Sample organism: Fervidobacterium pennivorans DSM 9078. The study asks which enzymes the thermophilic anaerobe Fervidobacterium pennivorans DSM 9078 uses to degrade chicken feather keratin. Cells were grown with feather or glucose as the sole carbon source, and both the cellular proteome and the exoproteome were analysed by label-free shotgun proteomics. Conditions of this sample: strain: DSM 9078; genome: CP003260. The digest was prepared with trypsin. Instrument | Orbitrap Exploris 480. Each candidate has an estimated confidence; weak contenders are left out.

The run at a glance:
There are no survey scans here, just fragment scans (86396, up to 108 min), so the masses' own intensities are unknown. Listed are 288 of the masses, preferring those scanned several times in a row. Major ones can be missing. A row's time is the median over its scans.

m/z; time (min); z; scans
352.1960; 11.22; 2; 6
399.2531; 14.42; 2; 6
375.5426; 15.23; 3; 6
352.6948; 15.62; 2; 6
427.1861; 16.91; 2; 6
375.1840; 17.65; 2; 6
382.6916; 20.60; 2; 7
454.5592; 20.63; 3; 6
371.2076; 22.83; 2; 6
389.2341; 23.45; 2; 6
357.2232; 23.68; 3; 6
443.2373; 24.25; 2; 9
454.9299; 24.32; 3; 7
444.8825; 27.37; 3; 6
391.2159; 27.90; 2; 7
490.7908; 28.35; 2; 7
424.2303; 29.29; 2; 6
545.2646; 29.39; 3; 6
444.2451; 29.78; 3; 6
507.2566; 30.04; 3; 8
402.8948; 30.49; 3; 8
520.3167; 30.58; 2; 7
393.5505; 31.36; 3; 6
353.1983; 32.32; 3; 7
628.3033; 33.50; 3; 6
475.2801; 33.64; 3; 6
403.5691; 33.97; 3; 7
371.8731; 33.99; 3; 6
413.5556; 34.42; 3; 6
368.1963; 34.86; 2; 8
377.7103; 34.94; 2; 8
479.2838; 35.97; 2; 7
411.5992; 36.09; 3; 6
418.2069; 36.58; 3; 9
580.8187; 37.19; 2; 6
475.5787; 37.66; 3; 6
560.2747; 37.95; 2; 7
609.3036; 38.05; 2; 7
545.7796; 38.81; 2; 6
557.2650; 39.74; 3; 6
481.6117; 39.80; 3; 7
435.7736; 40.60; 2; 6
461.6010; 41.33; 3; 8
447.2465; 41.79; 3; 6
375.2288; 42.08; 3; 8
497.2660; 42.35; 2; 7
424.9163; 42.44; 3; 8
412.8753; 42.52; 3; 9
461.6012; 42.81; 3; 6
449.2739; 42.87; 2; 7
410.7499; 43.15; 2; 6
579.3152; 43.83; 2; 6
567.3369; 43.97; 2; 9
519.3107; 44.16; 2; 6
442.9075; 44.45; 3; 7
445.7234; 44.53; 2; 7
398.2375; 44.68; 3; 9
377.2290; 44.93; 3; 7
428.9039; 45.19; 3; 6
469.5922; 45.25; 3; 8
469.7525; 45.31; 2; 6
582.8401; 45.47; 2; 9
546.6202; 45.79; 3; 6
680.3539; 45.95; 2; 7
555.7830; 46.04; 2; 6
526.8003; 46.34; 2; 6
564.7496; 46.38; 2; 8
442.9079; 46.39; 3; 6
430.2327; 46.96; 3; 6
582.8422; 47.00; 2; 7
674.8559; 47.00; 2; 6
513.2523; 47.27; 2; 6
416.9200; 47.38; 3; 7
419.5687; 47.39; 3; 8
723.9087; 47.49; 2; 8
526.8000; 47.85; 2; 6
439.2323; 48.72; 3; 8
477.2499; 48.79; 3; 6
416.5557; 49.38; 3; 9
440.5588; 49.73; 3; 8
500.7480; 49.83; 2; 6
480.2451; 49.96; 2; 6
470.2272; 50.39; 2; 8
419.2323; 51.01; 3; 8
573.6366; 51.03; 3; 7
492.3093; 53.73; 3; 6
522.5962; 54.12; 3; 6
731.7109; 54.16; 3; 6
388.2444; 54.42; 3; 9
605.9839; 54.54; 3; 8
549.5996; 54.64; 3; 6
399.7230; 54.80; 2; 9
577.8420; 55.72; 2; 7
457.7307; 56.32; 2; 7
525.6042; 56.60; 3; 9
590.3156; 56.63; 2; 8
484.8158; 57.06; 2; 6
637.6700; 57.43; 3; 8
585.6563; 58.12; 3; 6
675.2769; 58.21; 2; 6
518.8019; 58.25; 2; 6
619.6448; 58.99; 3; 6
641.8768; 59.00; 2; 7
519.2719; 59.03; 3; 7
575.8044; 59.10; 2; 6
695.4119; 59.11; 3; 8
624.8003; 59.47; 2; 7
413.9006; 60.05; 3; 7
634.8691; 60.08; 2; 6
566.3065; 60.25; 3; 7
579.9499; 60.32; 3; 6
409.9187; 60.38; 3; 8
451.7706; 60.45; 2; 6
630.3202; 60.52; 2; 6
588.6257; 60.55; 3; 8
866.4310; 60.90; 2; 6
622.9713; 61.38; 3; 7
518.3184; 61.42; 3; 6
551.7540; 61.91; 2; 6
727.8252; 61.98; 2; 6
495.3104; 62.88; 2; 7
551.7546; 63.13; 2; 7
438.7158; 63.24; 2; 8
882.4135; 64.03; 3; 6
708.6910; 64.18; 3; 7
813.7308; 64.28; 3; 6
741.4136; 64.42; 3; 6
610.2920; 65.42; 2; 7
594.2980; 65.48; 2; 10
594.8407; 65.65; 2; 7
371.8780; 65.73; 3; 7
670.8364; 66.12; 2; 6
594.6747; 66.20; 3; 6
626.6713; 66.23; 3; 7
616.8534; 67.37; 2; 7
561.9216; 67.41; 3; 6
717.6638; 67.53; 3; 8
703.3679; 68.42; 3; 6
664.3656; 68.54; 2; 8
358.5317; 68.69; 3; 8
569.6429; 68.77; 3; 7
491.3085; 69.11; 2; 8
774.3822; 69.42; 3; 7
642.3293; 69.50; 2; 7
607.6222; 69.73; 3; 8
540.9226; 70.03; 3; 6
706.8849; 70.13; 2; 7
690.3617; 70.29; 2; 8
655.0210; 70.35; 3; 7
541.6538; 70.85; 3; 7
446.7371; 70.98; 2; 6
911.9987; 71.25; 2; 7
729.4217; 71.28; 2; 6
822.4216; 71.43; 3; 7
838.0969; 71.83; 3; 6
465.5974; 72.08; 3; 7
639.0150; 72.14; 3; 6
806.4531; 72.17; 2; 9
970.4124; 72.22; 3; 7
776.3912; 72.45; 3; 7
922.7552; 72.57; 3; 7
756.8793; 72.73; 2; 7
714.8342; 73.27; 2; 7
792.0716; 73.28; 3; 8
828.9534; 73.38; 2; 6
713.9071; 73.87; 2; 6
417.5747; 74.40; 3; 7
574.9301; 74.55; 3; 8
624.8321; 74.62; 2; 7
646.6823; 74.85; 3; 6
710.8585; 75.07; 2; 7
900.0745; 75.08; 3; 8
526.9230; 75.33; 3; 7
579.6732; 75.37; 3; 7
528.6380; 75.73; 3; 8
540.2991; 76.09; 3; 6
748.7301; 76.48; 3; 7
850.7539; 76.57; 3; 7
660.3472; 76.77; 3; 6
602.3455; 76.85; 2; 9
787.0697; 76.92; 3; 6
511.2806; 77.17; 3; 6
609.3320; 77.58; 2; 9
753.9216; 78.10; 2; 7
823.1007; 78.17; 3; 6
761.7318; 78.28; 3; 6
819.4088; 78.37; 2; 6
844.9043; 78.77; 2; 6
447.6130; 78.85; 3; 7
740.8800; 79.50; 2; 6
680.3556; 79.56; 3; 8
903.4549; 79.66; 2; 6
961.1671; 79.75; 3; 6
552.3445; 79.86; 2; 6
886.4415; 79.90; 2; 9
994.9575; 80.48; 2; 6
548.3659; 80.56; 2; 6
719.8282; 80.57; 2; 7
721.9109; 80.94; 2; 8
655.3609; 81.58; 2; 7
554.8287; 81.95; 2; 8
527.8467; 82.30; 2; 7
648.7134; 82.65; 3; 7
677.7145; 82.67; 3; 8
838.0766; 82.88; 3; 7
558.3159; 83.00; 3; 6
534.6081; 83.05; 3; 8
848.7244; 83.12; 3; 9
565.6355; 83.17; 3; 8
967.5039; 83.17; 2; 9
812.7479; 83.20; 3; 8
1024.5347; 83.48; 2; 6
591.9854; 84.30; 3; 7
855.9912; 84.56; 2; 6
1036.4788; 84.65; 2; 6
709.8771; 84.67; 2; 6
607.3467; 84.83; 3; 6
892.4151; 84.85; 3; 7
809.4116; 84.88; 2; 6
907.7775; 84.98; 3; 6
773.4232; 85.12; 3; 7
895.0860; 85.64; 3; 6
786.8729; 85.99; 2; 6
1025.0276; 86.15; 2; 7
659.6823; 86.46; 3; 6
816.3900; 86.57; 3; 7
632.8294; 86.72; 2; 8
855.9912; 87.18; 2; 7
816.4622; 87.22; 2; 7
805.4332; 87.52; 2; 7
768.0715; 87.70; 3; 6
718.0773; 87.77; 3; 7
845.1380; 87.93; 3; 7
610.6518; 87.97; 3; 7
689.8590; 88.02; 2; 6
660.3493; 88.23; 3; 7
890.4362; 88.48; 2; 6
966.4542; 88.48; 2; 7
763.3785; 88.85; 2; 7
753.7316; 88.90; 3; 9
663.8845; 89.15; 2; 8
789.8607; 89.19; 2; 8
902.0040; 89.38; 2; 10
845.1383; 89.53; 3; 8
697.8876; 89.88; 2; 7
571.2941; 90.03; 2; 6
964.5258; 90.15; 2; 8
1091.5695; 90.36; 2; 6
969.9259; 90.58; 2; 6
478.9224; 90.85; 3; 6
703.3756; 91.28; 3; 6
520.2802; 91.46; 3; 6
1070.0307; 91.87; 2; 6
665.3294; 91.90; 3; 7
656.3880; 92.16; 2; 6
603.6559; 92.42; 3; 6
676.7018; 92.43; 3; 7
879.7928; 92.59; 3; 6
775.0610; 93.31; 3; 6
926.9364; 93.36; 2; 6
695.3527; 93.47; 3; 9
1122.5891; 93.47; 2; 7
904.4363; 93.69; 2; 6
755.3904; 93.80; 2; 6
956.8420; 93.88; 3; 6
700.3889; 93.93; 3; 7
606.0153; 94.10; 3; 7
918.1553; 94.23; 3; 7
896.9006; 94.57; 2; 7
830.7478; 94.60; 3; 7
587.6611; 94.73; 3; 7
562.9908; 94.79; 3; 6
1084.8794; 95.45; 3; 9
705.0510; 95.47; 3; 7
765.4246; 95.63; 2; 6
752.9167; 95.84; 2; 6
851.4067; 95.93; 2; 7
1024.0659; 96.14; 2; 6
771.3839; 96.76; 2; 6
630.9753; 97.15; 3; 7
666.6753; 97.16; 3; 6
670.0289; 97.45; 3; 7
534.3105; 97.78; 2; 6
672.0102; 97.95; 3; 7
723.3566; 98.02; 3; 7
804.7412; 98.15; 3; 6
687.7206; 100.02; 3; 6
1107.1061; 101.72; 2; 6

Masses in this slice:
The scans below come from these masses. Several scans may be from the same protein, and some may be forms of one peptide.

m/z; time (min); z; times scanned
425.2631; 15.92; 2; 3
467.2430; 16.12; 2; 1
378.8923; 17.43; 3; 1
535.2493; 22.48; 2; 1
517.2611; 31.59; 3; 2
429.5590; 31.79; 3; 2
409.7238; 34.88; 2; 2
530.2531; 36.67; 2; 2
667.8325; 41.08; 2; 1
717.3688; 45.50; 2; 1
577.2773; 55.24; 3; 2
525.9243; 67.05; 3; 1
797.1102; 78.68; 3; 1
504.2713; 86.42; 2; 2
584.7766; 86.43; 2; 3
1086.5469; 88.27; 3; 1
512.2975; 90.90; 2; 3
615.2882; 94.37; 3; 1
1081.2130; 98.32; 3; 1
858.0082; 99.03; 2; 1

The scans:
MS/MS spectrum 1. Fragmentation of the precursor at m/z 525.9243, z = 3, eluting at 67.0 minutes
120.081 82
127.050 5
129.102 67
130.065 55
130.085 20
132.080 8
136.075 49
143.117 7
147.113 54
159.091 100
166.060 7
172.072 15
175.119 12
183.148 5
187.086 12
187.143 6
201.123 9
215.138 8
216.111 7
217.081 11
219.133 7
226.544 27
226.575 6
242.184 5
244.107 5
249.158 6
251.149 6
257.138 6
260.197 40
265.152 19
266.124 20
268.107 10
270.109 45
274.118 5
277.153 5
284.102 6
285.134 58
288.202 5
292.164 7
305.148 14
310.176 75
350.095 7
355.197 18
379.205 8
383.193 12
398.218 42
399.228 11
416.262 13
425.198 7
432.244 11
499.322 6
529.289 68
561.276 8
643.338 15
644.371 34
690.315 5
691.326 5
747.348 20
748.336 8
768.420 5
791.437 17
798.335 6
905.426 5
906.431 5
Hits:
#1 FHIYEGWNPGDIK (99%)
From: Purine nucleoside phosphorylase (Ferpe_0787, H9UBL1)
Marked peaks: 120.081 Imm-F | 129.102 y1-H2O+ | 130.085 y1-NH3+ | 136.075 Imm-Y | 147.113 y1+ | 159.091 Imm-W | 216.111 int(GW-CO) | 242.184 y2-H2O+ | 244.107 int(GW) | 249.158 int(IY-CO) | 251.149 int(HI) | 257.138 a2+ | 260.197 y2+ | 265.152 y5++ | 270.109 int(PGD) | 277.153 int(IY) | 285.134 b2+ | 383.193 int(PGDI) | 398.218 b3+ | 432.244 y4+ | 529.289 y5+ | 561.276 b4+ | 643.338 y6+ | 690.315 b5+ | 747.348 b6+

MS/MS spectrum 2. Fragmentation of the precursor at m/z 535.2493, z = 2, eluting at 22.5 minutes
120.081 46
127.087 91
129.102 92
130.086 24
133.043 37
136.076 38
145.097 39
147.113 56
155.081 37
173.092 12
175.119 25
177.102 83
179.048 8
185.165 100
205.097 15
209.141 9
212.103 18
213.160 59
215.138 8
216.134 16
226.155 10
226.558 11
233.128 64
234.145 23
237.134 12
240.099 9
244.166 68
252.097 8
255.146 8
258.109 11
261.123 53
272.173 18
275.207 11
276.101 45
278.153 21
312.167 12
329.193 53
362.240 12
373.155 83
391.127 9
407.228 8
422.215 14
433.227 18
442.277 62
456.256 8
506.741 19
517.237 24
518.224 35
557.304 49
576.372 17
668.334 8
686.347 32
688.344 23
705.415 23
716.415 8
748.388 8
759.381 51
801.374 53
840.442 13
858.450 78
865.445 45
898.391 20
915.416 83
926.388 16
Hits:
#1 GPNDEDIGPR (99%)
From: Purine nucleoside phosphorylase (Ferpe_0787, H9UBL1)
Marked peaks: 127.087 a2+ | 155.081 b2+ | 175.119 y1+ | 252.097 b3-NH3+ | 255.146 y2-NH3+ | 272.173 y2+ | 312.167 y3-NH3+ | 329.193 y3+ | 442.277 y4+ | 506.741 y9++ | 557.304 y5+ | 668.334 y6-H2O+ | 686.347 y6+ | 801.374 y7+ | 898.391 y8-NH3+ | 915.416 y8+
Probable co-eluting peptide: GFC[Carbamidomethyl]ETLSKK/2 at m/z 535.27, with 147.113 y1+ | 205.097 b2+ | 275.207 y2+ | 362.240 y3+ | 576.372 y5+ | 705.415 y6+ | 865.445 y7+

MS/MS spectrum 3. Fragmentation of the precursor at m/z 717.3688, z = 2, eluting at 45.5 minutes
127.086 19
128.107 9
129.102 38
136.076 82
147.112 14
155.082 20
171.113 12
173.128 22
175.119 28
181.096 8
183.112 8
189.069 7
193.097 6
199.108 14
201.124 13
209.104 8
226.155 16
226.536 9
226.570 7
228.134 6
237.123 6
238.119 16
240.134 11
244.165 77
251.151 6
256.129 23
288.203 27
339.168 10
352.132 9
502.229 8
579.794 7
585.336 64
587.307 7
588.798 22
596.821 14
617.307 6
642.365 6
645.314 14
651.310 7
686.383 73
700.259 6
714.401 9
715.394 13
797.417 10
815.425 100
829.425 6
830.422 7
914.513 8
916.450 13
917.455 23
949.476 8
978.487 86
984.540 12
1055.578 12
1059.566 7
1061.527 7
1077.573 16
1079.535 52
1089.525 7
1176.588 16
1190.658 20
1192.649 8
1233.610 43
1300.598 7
Hits:
#1 VTGPTYETPAEIR (99%)
From: Purine nucleoside phosphorylase (Ferpe_0787, H9UBL1)
Marked peaks: 127.086 int(GP-CO) | 136.076 Imm-Y | 155.082 int(GP) | 171.113 int(PT-CO) | 173.128 a2+ | 175.119 y1+ | 181.096 int(PT-H2O) | 183.112 b2-H2O+ | 199.108 int(PT) | 201.124 b2+ | 238.119 int(TGP-H2O) | 240.134 b3-H2O+ | 256.129 int(TGP) | 288.203 y2+ | 579.794 y10-H2O++ | 585.336 y5+ | 588.798 y10++ | 617.307 y11++ | 686.383 y6+ | 797.417 y7-H2O+ | 815.425 y7+ | 978.487 y8+ | 1061.527 y9-H2O+ | 1079.535 y9+ | 1176.588 y10+ | 1233.610 y11+

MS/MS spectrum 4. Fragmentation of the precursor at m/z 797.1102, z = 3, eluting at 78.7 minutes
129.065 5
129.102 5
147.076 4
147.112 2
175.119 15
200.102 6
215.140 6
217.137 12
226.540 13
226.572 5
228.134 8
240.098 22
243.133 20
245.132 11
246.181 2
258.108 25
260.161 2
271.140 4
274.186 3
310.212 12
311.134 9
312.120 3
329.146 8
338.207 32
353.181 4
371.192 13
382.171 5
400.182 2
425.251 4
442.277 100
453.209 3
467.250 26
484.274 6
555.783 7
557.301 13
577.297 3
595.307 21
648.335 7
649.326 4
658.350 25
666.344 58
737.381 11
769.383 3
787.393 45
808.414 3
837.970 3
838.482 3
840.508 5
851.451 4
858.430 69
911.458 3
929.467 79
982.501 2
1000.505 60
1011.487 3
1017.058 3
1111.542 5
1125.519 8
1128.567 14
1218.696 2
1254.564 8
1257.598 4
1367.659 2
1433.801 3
Hits:
#1 MLITNAAGAINTSYKPGDIVLVK (70%)
From: Purine nucleoside phosphorylase (Ferpe_0787, H9UBL1), if the peptide is right
Marked peaks: 129.102 y1-H2O+ | 147.112 y1+ | 217.137 a2+ | 245.132 b2+ | 246.181 y2+ | 837.970 y16++ | 840.508 y8+ | 1218.696 y11+ | 1433.801 y13+

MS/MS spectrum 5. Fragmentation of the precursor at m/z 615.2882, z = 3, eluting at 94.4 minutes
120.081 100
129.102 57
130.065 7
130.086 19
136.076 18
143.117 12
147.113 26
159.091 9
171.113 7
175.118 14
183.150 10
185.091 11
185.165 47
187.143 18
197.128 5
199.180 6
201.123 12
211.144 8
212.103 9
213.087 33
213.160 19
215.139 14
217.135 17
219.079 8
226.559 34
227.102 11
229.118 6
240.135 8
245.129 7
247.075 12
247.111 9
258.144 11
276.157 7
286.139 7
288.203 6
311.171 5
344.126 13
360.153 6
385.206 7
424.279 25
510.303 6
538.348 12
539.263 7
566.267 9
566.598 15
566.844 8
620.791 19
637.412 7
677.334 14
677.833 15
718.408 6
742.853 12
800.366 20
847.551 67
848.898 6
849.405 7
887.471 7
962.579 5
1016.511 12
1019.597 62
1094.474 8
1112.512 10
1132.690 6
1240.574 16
Hits:
#1 FPDMLGAFDRTWMEK (99%)
From: Purine nucleoside phosphorylase (Ferpe_0787, H9UBL1)
Marked peaks: 120.081 Imm-F | 129.102 y1-H2O+ | 130.086 y1-NH3+ | 147.113 y1+ | 159.091 Imm-W | 217.135 a2+ | 245.129 b2+ | 258.144 y2-H2O+ | 276.157 y2+ | 344.126 int(PDM) | 360.153 b3+ | 566.267 y14+++ | 566.598 y14+++ M+1 | 620.791 y10++ | 677.334 y11++ | 677.833 y11++ M+1 | 742.853 y12++ | 800.366 y13++ | 848.898 y14++ | 849.405 y14++ M+1 | 1112.512 y8+ | 1240.574 y10+

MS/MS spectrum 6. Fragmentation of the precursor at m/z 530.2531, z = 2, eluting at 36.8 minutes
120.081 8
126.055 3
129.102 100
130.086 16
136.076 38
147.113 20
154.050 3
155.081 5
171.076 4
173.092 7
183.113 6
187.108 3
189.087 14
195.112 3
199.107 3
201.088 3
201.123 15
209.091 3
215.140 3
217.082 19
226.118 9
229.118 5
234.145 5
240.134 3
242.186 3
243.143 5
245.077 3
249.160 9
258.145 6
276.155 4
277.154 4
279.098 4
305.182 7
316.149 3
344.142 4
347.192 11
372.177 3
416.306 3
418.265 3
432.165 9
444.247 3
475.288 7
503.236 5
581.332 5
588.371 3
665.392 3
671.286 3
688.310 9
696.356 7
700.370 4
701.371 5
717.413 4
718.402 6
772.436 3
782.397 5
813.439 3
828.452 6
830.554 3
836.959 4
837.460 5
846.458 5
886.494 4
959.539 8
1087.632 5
Hits:
#1 EAYDYIASK (99%)
From: Purine nucleoside phosphorylase (Ferpe_0787, H9UBL1)
Marked peaks: 129.102 y1-H2O+ | 130.086 y1-NH3+ | 136.076 Imm-Y | 147.113 y1+ | 173.092 a2+ | 201.088 b2+ | 201.123 y4-NH3++ | 234.145 y2+ | 305.182 y3+ | 418.265 y4+ | 581.332 y5+ | 696.356 y6+

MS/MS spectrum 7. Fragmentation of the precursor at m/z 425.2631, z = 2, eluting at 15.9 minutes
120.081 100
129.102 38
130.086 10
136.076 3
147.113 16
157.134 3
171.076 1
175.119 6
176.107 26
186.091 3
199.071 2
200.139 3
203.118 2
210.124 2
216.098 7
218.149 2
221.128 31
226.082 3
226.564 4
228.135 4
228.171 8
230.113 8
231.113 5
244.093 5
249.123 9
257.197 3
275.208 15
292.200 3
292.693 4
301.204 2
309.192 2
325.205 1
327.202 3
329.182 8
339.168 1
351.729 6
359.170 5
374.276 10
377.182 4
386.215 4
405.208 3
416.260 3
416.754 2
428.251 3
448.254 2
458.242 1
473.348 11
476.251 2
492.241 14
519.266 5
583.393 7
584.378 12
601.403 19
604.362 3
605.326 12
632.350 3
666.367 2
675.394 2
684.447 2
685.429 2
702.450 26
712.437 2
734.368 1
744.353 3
Hits:
#1 FTQVVKK (99%)
From: Purine nucleoside phosphorylase (Ferpe_0787, H9UBL1)
Marked peaks: 120.081 Imm-F | 129.102 y1-H2O+ | 130.086 y1-NH3+ | 147.113 y1+ | 200.139 int(QV-CO) | 221.128 a2+ | 228.135 int(QV) | 228.171 int(VK) | 230.113 int(TQ) | 231.113 b2-H2O+ | 249.123 b2+ | 257.197 y2-H2O+ | 275.208 y2+ | 292.693 y5-NH3++ | 301.204 y5++ | 327.202 int(QVV) | 329.182 int(TQV) | 351.729 y6++ | 359.170 b3-H2O+ | 374.276 y3+ | 377.182 b3+ | 416.260 precursor-H2O++ | 416.754 precursor-NH3++ | 428.251 int(TQVV) | 448.254 a4+ | 458.242 b4-H2O+ | 473.348 y4+ | 476.251 b4+ | 584.378 y5-NH3+ | 601.403 y5+ | 684.447 y6-H2O+ | 685.429 y6-NH3+ | 702.450 y6+

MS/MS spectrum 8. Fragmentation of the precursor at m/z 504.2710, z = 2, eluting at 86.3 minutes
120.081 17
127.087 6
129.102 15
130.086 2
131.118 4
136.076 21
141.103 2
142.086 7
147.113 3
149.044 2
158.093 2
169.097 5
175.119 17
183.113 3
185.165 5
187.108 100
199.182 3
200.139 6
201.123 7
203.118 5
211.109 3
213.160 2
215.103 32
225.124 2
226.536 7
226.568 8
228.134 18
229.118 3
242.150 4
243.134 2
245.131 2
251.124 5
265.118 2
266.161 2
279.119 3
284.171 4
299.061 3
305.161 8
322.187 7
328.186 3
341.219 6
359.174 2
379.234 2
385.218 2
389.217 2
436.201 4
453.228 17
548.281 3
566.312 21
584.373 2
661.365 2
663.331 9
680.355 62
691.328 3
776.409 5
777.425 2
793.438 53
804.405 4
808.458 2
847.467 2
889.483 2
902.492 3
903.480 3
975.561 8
Hits:
#1 DVINLMFR (99%)
From: Purine nucleoside phosphorylase (Ferpe_0787, H9UBL1)
Marked peaks: 120.081 Imm-F | 158.093 y1-NH3+ | 175.119 y1+ | 185.165 int(VI-CO) | 187.108 a2+ | 200.139 int(IN-CO) | 213.160 int(VI) | 215.103 b2+ | 228.134 int(IN) | 245.131 int(LM) | 305.161 y2-NH3+ | 322.187 y2+ | 328.186 b3+ | 341.219 int(INL) | 359.174 int(NLM) | 436.201 y3-NH3+ | 453.228 y3+ | 566.312 y4+ | 663.331 y5-NH3+ | 680.355 y5+ | 776.409 y6-NH3+ | 793.438 y6+

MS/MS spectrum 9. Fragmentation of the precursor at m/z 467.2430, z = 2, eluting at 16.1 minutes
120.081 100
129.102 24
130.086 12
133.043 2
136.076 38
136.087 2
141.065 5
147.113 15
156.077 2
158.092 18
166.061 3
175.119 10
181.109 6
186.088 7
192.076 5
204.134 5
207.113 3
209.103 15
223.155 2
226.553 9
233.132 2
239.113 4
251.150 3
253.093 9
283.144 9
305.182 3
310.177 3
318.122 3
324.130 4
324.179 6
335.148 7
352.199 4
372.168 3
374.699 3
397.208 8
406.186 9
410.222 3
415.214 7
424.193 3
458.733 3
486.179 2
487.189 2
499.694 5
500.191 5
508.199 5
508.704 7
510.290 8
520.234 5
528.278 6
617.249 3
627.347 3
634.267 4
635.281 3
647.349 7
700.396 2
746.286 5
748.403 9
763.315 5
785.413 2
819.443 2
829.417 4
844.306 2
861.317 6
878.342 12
Hits:
#1 NATHISYK (99%)
From: Purine nucleoside phosphorylase (Ferpe_0787, H9UBL1)
Marked peaks: 129.102 y1-H2O+ | 130.086 y1-NH3+ | 136.076 Imm-Y | 147.113 y1+ | 158.092 a2+ | 186.088 b2+ | 310.177 y2+ | 324.179 y5++ | 352.199 int(THI) | 374.699 y6++ | 397.208 y3+ | 406.186 b4-H2O+ | 410.222 y7++ | 424.193 b4+ | 458.733 precursor-NH3++ | 510.290 y4+ | 647.349 y5+ | 748.403 y6+ | 819.443 y7+
Probable co-eluting peptide: RLEEVTGK/2 at m/z 466.26, with 204.134 y2+ | 305.182 y3+ | 528.278 b4+ | 627.347 b5+ | 785.413 b7+

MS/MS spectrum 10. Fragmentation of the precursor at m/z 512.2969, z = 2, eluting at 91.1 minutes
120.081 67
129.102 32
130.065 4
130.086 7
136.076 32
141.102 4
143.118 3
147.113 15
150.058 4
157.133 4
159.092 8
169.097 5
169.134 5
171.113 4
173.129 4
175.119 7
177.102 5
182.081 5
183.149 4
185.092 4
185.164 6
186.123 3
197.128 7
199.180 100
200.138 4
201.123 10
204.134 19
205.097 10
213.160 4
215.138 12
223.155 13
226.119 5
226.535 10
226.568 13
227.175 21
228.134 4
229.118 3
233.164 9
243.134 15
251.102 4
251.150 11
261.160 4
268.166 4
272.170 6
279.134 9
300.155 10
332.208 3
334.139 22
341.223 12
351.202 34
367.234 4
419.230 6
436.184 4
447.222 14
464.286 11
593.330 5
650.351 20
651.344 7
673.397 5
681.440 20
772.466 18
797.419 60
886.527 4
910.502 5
Hits:
#1 LIFGELFGK (99%)
From: Purine nucleoside phosphorylase (Ferpe_0787, H9UBL1)
Marked peaks: 120.081 Imm-F | 129.102 y1-H2O+ | 130.086 y1-NH3+ | 147.113 y1+ | 177.102 int(FG-CO) | 186.123 y2-H2O+ | 199.180 a2+ | 204.134 y2+ | 205.097 int(FG) | 215.138 int(EL-CO) | 227.175 b2+ | 233.164 int(IF-CO) | 243.134 int(EL) | 261.160 int(IF) | 300.155 int(GEL) | 334.139 int(FGE) | 351.202 y3+ | 447.222 int(IFGE) | 464.286 y4+ | 593.330 y5+ | 650.351 y6+ | 673.397 b6+ | 797.419 y7+ | 910.502 y8+

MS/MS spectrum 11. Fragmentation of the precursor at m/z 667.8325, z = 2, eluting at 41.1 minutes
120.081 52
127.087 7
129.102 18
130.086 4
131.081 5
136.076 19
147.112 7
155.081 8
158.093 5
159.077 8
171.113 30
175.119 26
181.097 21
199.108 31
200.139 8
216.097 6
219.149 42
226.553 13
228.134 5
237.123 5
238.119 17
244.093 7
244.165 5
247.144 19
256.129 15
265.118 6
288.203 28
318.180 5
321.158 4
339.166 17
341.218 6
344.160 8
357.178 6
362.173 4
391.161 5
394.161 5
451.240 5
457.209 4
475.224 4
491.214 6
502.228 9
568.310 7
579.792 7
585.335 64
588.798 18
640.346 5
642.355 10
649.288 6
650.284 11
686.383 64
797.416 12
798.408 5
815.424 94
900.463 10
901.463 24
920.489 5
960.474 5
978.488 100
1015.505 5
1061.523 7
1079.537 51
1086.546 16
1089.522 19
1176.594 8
Compared with scan 3, this peptide measures about 99.07 Da lighter. Recurring here: scan 3's y2+, y5+, y6+, y7+, y8+, y9+, y10+ and y10++.
Hits:
#1 TGPTYETPAEIR (99%)
From: Purine nucleoside phosphorylase (Ferpe_0787, H9UBL1)
Marked peaks: 127.087 int(GP-CO) | 131.081 a2+ | 136.076 Imm-Y | 155.081 int(GP) | 158.093 y1-NH3+ | 159.077 b2+ | 171.113 int(PT-CO) | 175.119 y1+ | 181.097 int(PT-H2O) | 199.108 int(PT) | 228.134 a3+ | 237.123 int(TY-CO) | 238.119 b3-H2O+ | 256.129 b3+ | 265.118 int(TY) | 288.203 y2+ | 339.166 b4-H2O+ | 344.160 int(PTY-H2O) | 357.178 b4+ | 362.173 int(PTY) | 394.161 int(TYE) | 491.214 int(PTYE) | 502.228 b5-H2O+ | 568.310 y5-NH3+ | 579.792 y10-H2O++ | 585.335 y5+ | 588.798 y10++ | 649.288 b6+ | 686.383 y6+ | 797.416 y7-H2O+ | 815.424 y7+ | 960.474 y8-H2O+ | 978.488 y8+ | 1061.523 y9-H2O+ | 1079.537 y9+ | 1176.594 y10+

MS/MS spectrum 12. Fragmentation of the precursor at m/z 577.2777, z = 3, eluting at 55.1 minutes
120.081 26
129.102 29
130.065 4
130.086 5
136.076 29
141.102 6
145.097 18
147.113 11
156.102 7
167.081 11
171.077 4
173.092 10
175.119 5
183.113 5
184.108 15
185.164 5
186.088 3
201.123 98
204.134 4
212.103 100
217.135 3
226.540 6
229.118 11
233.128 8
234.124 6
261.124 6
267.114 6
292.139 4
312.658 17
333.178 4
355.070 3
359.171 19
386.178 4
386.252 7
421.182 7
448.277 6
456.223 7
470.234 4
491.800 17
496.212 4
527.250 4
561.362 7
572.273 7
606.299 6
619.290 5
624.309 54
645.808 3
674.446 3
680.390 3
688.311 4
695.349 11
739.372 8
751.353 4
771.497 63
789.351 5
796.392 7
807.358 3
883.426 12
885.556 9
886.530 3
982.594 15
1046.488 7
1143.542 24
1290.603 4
Hits:
#1 DIPNFPYSTAPGHEGK (99%)
From: Purine nucleoside phosphorylase (Ferpe_0787, H9UBL1)
Marked peaks: 120.081 Imm-F | 129.102 y1-H2O+ | 130.086 y1-NH3+ | 136.076 Imm-Y | 147.113 y1+ | 184.108 int(PN-CO) | 201.123 a2+ | 204.134 y2+ | 212.103 int(PN) | 229.118 b2+ | 233.128 int(PY-CO) | 261.124 int(PY) | 292.139 int(PGH) | 312.658 y6++ | 333.178 y3+ | 359.171 int(PNF) | 421.182 int(PGHE) | 456.223 int(PNFP) | 470.234 y4+ | 572.273 y11++ | 606.299 y6-H2O+ | 619.290 int(PNFPY) | 624.309 y6+ | 645.808 y12++ | 695.349 y7+ | 751.353 y14++ | 796.392 y8+ | 883.426 y9+ | 1046.488 y10+ | 1143.542 y11+ | 1290.603 y12+
Probable co-eluting peptide: TAPNPIISTLK/2 at m/z 577.84, with 173.092 b2+ | 448.277 y4+ | 561.362 y5+ | 674.446 y6+ | 771.497 y7+ | 982.594 y9+

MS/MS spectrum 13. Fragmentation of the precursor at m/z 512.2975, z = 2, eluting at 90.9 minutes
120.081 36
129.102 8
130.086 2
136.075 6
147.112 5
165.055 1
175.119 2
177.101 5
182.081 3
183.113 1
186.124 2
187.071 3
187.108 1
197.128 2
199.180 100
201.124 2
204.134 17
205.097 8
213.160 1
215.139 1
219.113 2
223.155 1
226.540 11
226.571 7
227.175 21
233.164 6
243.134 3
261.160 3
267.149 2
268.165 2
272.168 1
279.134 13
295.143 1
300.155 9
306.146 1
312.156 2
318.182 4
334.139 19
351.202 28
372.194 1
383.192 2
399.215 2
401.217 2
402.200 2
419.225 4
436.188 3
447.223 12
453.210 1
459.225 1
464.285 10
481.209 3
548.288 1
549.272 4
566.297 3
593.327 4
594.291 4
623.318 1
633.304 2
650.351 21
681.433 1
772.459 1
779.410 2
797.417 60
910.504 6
Same precursor as scan 10 and at about the same time. Recurring here: that scan's y1+, y2+, y3+, y4+, y5+, y6+, y7+ and y8+.
Hits:
#1 LIFGELFGK (99%)
From: Purine nucleoside phosphorylase (Ferpe_0787, H9UBL1)
Marked peaks: 120.081 Imm-F | 129.102 y1-H2O+ | 130.086 y1-NH3+ | 147.112 y1+ | 177.101 int(FG-CO) | 186.124 y2-H2O+ | 187.071 int(GE) | 187.108 y2-NH3+ | 199.180 a2+ | 204.134 y2+ | 205.097 int(FG) | 215.139 int(EL-CO) | 227.175 b2+ | 233.164 int(IF-CO) | 243.134 int(EL) | 261.160 int(IF) | 300.155 int(GEL) | 318.182 int(IFG) | 334.139 int(FGE) | 351.202 y3+ | 399.215 y7++ | 447.223 int(IFGE) | 464.285 y4+ | 593.327 y5+ | 650.351 y6+ | 779.410 y7-H2O+ | 797.417 y7+ | 910.504 y8+

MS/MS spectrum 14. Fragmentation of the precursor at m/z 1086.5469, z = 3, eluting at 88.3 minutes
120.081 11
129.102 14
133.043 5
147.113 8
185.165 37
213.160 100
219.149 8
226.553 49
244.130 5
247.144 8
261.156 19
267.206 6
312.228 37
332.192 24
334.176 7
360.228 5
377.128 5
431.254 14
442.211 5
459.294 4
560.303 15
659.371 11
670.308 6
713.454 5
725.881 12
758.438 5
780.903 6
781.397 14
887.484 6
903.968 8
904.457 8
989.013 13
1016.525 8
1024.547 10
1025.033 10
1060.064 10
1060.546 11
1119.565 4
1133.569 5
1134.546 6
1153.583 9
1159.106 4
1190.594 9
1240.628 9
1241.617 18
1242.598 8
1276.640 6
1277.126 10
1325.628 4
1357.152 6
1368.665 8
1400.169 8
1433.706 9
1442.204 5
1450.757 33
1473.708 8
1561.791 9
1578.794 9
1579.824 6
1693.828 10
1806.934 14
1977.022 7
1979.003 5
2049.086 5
Hits:
#1 VLVFSC[Carbamidomethyl]ATNM[Oxidation]AAGILDQPLSHEEVVEVANK (99%)
From: Purine nucleoside phosphorylase (Ferpe_0787, H9UBL1)
Marked peaks: 120.081 Imm-F | 129.102 y1-H2O+ | 133.043 Imm-C(cam) | 147.113 y1+ | 185.165 a2+ | 213.160 b2+ | 219.149 int(VF-CO) | 244.130 y2-NH3+ | 247.144 int(VF) | 261.156 y2+ | 312.228 b3+ | 332.192 y3+ | 334.176 int(VFS) | 360.228 int(LVF) | 431.254 y4+ | 459.294 b4+ | 560.303 y5+ | 659.371 y6+ | 725.881 y13++ | 758.438 y7+ | 780.903 y14-H2O++ | 781.397 y14-NH3++ | 887.484 y8+ | 903.968 y16++ | 989.013 y18++ | 1016.525 y9+ | 1024.547 y19++ | 1060.064 y20++ | 1133.569 y21++ | 1153.583 y10+ | 1190.594 y22++ | 1240.628 y11+ | 1276.640 y24++ | 1400.169 y26++ | 1433.706 b14-H2O+ | 1450.757 y13+ | 1473.708 y27++ | 1561.791 y14-NH3+ | 1578.794 y14+ | 1693.828 y15+ | 1806.934 y16+ | 1977.022 y18+

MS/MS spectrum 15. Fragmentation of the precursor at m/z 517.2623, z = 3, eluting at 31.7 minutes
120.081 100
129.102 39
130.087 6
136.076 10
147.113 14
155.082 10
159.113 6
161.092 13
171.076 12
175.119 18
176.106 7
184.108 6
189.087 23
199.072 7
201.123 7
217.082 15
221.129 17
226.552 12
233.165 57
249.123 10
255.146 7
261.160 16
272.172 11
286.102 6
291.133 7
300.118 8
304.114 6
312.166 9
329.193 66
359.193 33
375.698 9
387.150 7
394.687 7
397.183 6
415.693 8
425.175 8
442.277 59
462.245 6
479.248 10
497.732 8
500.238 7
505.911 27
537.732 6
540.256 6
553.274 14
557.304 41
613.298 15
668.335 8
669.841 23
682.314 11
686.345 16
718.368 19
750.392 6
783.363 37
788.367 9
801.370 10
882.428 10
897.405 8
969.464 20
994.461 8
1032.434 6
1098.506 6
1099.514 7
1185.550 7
Against scan 2, this peptide measures about 480.28 Da heavier. The peaks in common include scan 2's y1+, y2+, y3+, y4+, y5+, y6+ and y7+.
Hits:
#1 NPLRGPNDEDIGPR (99%)
From: Purine nucleoside phosphorylase (Ferpe_0787, H9UBL1)
Marked peaks: 175.119 y1+ | 184.108 a2+ | 255.146 y2-NH3+ | 272.172 y2+ | 312.166 y3-NH3+ | 329.193 y3+ | 442.277 y4+ | 479.248 y13+++ | 497.732 y9-H2O++ | 557.304 y5+ | 613.298 y11++ | 668.335 y6-H2O+ | 669.841 y12++ | 686.345 y6+ | 718.368 y13++ | 783.363 y7-H2O+ | 801.370 y7+ | 897.405 y8-H2O+ | 994.461 y9-H2O+
Probable co-eluting peptide: LFTSESVTEGHPDK/3 at m/z 516.25, with 147.113 y1+ | 261.160 b2+ | 359.193 y3+ | 553.274 y5+ | 682.314 y6+ | 882.428 y8+ | 969.464 y9+ | 1098.506 y10+

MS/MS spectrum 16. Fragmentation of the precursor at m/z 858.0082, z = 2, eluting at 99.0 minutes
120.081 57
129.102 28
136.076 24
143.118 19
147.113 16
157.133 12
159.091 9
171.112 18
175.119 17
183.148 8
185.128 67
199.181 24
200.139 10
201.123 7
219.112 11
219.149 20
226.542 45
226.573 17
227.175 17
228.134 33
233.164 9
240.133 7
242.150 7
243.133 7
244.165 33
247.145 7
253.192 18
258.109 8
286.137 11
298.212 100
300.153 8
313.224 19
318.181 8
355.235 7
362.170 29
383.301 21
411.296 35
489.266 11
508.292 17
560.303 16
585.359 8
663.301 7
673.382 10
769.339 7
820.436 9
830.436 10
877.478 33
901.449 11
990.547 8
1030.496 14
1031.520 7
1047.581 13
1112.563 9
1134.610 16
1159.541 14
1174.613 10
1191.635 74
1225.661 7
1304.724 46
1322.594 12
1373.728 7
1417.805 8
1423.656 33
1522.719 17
Hits:
#1 IALILGSGLGFLANEVK (99%)
From: Purine nucleoside phosphorylase (Ferpe_0787, H9UBL1)
Marked peaks: 120.081 Imm-F | 129.102 y1-H2O+ | 143.118 int(LG-CO) | 147.113 y1+ | 157.133 a2+ | 171.112 int(LG) | 185.128 b2+ | 199.181 int(LI-CO) | 227.175 int(LI) | 228.134 int(GLG) | 298.212 b3+ | 318.181 int(LGF) | 383.301 a4+ | 411.296 b4+ | 489.266 y4+ | 560.303 y5+ | 673.382 y6+ | 877.478 y8+ | 1047.581 y10+ | 1134.610 y11+ | 1174.613 y12-NH3+ | 1191.635 y12+ | 1304.724 y13+ | 1417.805 y14+

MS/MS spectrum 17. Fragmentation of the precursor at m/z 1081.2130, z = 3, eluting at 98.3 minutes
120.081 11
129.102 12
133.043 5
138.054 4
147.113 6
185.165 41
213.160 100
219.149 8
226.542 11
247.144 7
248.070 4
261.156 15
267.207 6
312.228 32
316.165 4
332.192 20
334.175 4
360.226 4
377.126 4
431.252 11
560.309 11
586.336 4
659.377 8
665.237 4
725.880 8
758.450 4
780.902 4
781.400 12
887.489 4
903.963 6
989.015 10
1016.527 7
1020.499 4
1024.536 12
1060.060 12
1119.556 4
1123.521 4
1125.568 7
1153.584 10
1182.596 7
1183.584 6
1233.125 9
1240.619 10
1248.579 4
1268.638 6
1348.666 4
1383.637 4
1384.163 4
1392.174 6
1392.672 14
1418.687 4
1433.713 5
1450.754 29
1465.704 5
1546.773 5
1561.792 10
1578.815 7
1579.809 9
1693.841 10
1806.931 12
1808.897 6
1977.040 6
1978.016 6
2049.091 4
Relative to scan 14, this peptide measures about 16.00 Da lighter. The peaks in common include scan 14's y14+, y15+, y16+, y16++, y18+, y18++, y19++ and y20++. Shifted by that mass, divided by the ion's charge: that scan's y21++ to 1125.568, y22++ to 1182.596, y24++ to 1268.638, y26++ to 1392.174, y27++ to 1465.704.
Hits:
#1 VLVFSC[Carbamidomethyl]ATNMAAGILDQPLSHEEVVEVANK (99%)
From: Purine nucleoside phosphorylase (Ferpe_0787, H9UBL1)
Marked peaks: 120.081 Imm-F | 129.102 y1-H2O+ | 133.043 Imm-C(cam) | 147.113 y1+ | 185.165 a2+ | 213.160 b2+ | 219.149 int(VF-CO) | 247.144 int(VF) | 248.070 int(SC[Carbamidomethyl]) | 261.156 y2+ | 312.228 b3+ | 316.165 int(VFS-H2O) | 332.192 y3+ | 334.175 int(VFS) | 360.226 int(LVF) | 560.309 y5+ | 659.377 y6+ | 725.880 y13++ | 780.902 y14-H2O++ | 781.400 y14-NH3++ | 887.489 y8+ | 903.963 y16++ | 989.015 y18++ | 1016.527 y9+ | 1024.536 y19++ | 1060.060 y20++ | 1123.521 b10+ | 1125.568 y21++ | 1153.584 y10+ | 1182.596 y22++ | 1233.125 y23++ | 1240.619 y11+ | 1248.579 b12-NH3+ | 1268.638 y24++ | 1348.666 y25++ | 1392.174 y26++ | 1392.672 y26++ M+1 | 1418.687 b14-NH3+ | 1450.754 y13+ | 1465.704 y27++ | 1561.792 y14-NH3+ | 1578.815 y14+ | 1579.809 y14+ M+1 | 1693.841 y15+ | 1806.931 y16+ | 1977.040 y18+

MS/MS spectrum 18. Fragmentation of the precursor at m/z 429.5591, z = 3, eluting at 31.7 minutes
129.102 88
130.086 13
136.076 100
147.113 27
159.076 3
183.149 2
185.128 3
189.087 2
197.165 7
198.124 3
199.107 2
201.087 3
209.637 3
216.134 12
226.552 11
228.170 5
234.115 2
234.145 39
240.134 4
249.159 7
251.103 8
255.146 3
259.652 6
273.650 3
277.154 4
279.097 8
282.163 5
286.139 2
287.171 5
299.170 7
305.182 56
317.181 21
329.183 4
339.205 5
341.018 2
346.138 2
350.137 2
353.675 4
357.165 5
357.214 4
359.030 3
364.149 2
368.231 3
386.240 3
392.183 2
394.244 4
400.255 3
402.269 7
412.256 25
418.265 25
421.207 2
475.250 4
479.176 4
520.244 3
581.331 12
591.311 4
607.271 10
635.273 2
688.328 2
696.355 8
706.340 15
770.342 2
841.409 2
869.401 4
Compared with scan 6, the neutral mass is about 227.16 Da heavier. Recurring here: that scan's y1+, y2+, y3+, y4+, y5+ and y6+.
Hits:
#1 VKEAYDYIASK (99%)
From: Purine nucleoside phosphorylase (Ferpe_0787, H9UBL1)
Marked peaks: 129.102 y1-H2O+ | 130.086 y1-NH3+ | 136.076 Imm-Y | 147.113 y1+ | 159.076 int(AS) | 185.128 int(IA) | 201.087 int(EA) | 209.637 y4++ | 216.134 y2-H2O+ | 228.170 b2+ | 234.145 y2+ | 249.159 int(YI-CO) | 251.103 int(YD-CO) | 277.154 int(YI) | 279.097 int(YD) | 282.163 y5-H2O++ | 287.171 y3-H2O+ | 305.182 y3+ | 329.183 int(KEA) | 339.205 b3-H2O+ | 346.138 int(EAY-H2O) | 350.137 int(AYD) | 353.675 b6++ | 357.214 b3+ | 364.149 int(EAY) | 392.183 int(DYI) | 400.255 y4-H2O+ | 418.265 y4+ | 421.207 y7-H2O++ | 479.176 int(EAYD) | 581.331 y5+ | 591.311 b5+ | 688.328 b6-H2O+ | 696.355 y6+ | 706.340 b6+ | 841.409 y7-H2O+ | 869.401 b7+

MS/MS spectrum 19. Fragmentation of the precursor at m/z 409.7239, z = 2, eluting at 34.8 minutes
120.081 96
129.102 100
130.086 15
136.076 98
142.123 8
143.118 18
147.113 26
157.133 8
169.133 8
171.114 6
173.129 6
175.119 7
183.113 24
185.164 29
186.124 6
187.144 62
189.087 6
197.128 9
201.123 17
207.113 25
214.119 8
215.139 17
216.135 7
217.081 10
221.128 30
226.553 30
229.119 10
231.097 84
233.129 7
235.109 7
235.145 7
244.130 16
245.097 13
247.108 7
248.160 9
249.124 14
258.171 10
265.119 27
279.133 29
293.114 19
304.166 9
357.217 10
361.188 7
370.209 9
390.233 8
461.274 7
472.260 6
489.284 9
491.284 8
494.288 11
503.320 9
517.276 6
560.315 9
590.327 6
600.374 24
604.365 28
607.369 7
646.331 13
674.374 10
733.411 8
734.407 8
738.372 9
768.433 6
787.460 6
Hits: unassigned

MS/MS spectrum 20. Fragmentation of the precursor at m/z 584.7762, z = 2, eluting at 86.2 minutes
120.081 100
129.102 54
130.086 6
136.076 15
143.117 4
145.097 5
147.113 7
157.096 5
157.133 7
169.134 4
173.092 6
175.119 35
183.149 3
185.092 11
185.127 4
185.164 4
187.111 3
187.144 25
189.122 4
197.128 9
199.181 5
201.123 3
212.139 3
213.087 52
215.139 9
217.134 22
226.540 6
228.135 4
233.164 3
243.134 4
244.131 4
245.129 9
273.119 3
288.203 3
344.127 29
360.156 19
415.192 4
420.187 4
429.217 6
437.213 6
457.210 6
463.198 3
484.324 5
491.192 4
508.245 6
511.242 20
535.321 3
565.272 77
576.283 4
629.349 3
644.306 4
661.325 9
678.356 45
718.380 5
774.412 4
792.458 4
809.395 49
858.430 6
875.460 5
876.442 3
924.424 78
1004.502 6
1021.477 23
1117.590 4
Relative to scan 5, this peptide measures about 675.30 Da lighter. Shared peaks include scan 5's b2+ and b3+. Shifted by that mass, divided by the ion's charge: scan 5's y8+ to 437.213 (y3+ here), y10+ to 565.272 (y5+ here), y14++ to 511.242 (y9++ here).
Hits:
#1 FPDMLGAFDR (99%)
From: Purine nucleoside phosphorylase (Ferpe_0787, H9UBL1)
Marked peaks: 120.081 Imm-F | 175.119 y1+ | 185.092 int(PD-CO) | 213.087 int(PD) | 217.134 a2+ | 245.129 b2+ | 273.119 y2-NH3+ | 344.127 int(PDM) | 360.156 b3+ | 420.187 y3-NH3+ | 437.213 y3+ | 457.210 int(PDML) | 463.198 a4+ | 491.192 b4+ | 511.242 y9++ | 565.272 y5+ | 661.325 y6-NH3+ | 678.356 y6+ | 809.395 y7+ | 924.424 y8+ | 1021.477 y9+

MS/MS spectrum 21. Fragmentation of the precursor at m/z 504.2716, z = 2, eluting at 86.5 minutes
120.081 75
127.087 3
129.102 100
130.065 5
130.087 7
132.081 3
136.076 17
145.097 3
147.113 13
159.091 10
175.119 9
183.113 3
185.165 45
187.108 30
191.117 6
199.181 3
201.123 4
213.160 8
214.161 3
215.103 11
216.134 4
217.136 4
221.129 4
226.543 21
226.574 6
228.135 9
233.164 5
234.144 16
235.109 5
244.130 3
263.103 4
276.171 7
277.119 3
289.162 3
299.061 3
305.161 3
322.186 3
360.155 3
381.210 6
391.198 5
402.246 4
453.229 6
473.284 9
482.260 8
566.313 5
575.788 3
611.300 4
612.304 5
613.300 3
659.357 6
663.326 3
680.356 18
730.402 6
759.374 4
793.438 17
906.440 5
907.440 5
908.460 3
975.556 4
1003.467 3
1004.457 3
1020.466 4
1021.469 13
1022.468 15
Same precursor as scan 8 and at about the same time. The peaks in common include scan 8's b2+, y1+, y2+, y3+, y4+, y5+ and y6+.
Hits:
#1 DVINLMFR (99%)
From: Purine nucleoside phosphorylase (Ferpe_0787, H9UBL1)
Marked peaks: 120.081 Imm-F | 175.119 y1+ | 187.108 a2+ | 215.103 b2+ | 305.161 y2-NH3+ | 322.186 y2+ | 453.229 y3+ | 566.313 y4+ | 663.326 y5-NH3+ | 680.356 y5+ | 793.438 y6+
Probable co-eluting peptide: VIFKDFFETFSK/3 at m/z 503.27, with 147.113 y1+ | 213.160 b2+ | 234.144 y2+ | 381.210 y3+ | 482.260 y4+ | 611.300 y5+ | 1020.466 y8+

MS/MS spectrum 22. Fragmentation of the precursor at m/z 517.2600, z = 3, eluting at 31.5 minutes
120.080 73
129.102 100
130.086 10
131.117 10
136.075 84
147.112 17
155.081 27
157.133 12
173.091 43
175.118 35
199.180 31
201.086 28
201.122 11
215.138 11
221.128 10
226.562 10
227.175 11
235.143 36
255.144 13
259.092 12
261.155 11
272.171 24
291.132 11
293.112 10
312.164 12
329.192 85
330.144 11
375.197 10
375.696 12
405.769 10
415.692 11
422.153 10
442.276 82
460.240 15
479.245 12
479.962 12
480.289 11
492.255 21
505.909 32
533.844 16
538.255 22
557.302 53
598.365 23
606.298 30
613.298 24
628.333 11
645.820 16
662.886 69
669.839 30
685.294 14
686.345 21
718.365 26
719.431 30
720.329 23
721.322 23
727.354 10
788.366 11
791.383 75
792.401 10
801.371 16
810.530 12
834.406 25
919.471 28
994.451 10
Same precursor as scan 15 and at about the same time. Recurring here: that scan's y4+, y5+, y6+, y7+, y11++, y12++, y13++ and y13+++.
Hits:
#1 NPLRGPNDEDIGPR (99%)
From: Purine nucleoside phosphorylase (Ferpe_0787, H9UBL1)
Marked peaks: 175.118 y1+ | 255.144 y2-NH3+ | 272.171 y2+ | 312.164 y3-NH3+ | 329.192 y3+ | 442.276 y4+ | 479.245 y13+++ | 557.302 y5+ | 613.298 y11++ | 669.839 y12++ | 686.345 y6+ | 718.365 y13++ | 801.371 y7+ | 994.451 y9-H2O+

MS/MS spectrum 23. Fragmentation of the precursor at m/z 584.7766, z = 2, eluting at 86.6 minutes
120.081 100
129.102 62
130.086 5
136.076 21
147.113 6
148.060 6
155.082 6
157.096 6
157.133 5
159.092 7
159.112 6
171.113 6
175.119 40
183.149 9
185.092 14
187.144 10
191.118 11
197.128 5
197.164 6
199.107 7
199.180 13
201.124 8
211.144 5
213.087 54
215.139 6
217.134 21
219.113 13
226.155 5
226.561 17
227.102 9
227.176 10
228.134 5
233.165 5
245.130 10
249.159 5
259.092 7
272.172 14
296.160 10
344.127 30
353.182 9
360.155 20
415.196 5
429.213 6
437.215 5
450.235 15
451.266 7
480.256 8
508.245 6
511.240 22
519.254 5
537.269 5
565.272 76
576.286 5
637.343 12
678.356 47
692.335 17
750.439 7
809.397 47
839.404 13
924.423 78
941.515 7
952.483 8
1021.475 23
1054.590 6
Same precursor as scan 20 and at about the same time. The peaks in common include that scan's y1+, y3+, y5+, y6+, y7+, y8+, y9+ and y9++.
Hits:
#1 FPDMLGAFDR (99%)
From: Purine nucleoside phosphorylase (Ferpe_0787, H9UBL1)
Marked peaks: 120.081 Imm-F | 171.113 int(LG) | 175.119 y1+ | 185.092 int(PD-CO) | 191.118 int(AF-CO) | 213.087 int(PD) | 217.134 a2+ | 219.113 int(AF) | 245.130 b2+ | 344.127 int(PDM) | 360.155 b3+ | 437.215 y3+ | 511.240 y9++ | 565.272 y5+ | 678.356 y6+ | 809.397 y7+ | 924.423 y8+ | 1021.475 y9+

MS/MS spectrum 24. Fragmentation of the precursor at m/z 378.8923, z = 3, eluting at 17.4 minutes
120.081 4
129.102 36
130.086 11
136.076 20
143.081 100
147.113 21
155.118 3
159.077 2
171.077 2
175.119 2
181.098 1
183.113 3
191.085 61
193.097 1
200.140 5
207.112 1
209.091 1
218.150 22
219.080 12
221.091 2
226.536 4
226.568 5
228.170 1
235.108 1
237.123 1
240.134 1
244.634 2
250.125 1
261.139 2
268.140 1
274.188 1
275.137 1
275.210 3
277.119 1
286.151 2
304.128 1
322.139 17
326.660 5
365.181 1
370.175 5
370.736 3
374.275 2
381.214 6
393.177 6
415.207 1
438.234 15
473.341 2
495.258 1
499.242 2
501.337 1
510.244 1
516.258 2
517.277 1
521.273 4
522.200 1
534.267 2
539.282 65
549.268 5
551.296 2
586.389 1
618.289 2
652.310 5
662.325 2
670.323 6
Relative to scan 7, this peptide measures about 285.14 Da heavier. Shared peaks include that scan's y1+, y2+, y3+ and y4+. Moved by the same mass: scan 7's b2+ to 534.267 (b4+ here), b3+ to 662.325 (b5+ here).
Hits:
#1 ERFTQVVKK (90%)
From: Purine nucleoside phosphorylase (Ferpe_0787, H9UBL1)
Marked peaks: 120.081 Imm-F | 129.102 y1-H2O+ | 130.086 y1-NH3+ | 147.113 y1+ | 268.140 b2-H2O+ | 275.210 y2+ | 286.151 b2+ | 374.275 y3+ | 415.207 b3-H2O+ | 473.341 y4+ | 516.258 b4-H2O+ | 534.267 b4+ | 662.325 b5+

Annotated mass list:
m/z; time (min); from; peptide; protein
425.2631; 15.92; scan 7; FTQVVKK; Purine nucleoside phosphorylase (H9UBL1)
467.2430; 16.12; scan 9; NATHISYK; Purine nucleoside phosphorylase (H9UBL1)
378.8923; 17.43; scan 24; ERFTQVVKK; Purine nucleoside phosphorylase (H9UBL1)
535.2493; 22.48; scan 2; GPNDEDIGPR; Purine nucleoside phosphorylase (H9UBL1)
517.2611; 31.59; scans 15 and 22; NPLRGPNDEDIGPR; Purine nucleoside phosphorylase (H9UBL1)
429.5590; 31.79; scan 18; VKEAYDYIASK; Purine nucleoside phosphorylase (H9UBL1)
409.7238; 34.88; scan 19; no label; -
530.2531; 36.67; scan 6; EAYDYIASK; Purine nucleoside phosphorylase (H9UBL1)
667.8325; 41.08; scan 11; TGPTYETPAEIR; Purine nucleoside phosphorylase (H9UBL1)
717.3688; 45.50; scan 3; VTGPTYETPAEIR; Purine nucleoside phosphorylase (H9UBL1)
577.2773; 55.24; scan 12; DIPNFPYSTAPGHEGK; Purine nucleoside phosphorylase (H9UBL1)
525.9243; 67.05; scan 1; FHIYEGWNPGDIK; Purine nucleoside phosphorylase (H9UBL1)
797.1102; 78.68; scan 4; MLITNAAGAINTSYKPGDIVLVK (uncertain); Purine nucleoside phosphorylase (H9UBL1), if the peptide is right
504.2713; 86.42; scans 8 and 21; DVINLMFR; Purine nucleoside phosphorylase (H9UBL1)
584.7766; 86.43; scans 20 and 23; FPDMLGAFDR; Purine nucleoside phosphorylase (H9UBL1)
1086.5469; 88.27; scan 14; VLVFSC[Carbamidomethyl]ATNM[Oxidation]AAGILDQPLSHEEVVEVANK; Purine nucleoside phosphorylase (H9UBL1)
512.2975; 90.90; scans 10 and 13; LIFGELFGK; Purine nucleoside phosphorylase (H9UBL1)
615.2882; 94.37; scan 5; FPDMLGAFDRTWMEK; Purine nucleoside phosphorylase (H9UBL1)
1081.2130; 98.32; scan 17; VLVFSC[Carbamidomethyl]ATNMAAGILDQPLSHEEVVEVANK; Purine nucleoside phosphorylase (H9UBL1)
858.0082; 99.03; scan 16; IALILGSGLGFLANEVK; Purine nucleoside phosphorylase (H9UBL1)

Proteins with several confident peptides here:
- Scans 1, 2, 3, 5, 6, 7, 8, 9, 10, 11, 12, 13, 14, 15, 16, 17, 18, 20, 21, 22, 23 and 24: 17 peptides of Purine nucleoside phosphorylase (Ferpe_0787, H9UBL1). These scans cover residues 5-15, 22-71, 80-92, 129-165, 181-193, 221-250 and 253-261 of its 267 residues. Scan 4 may belong here too.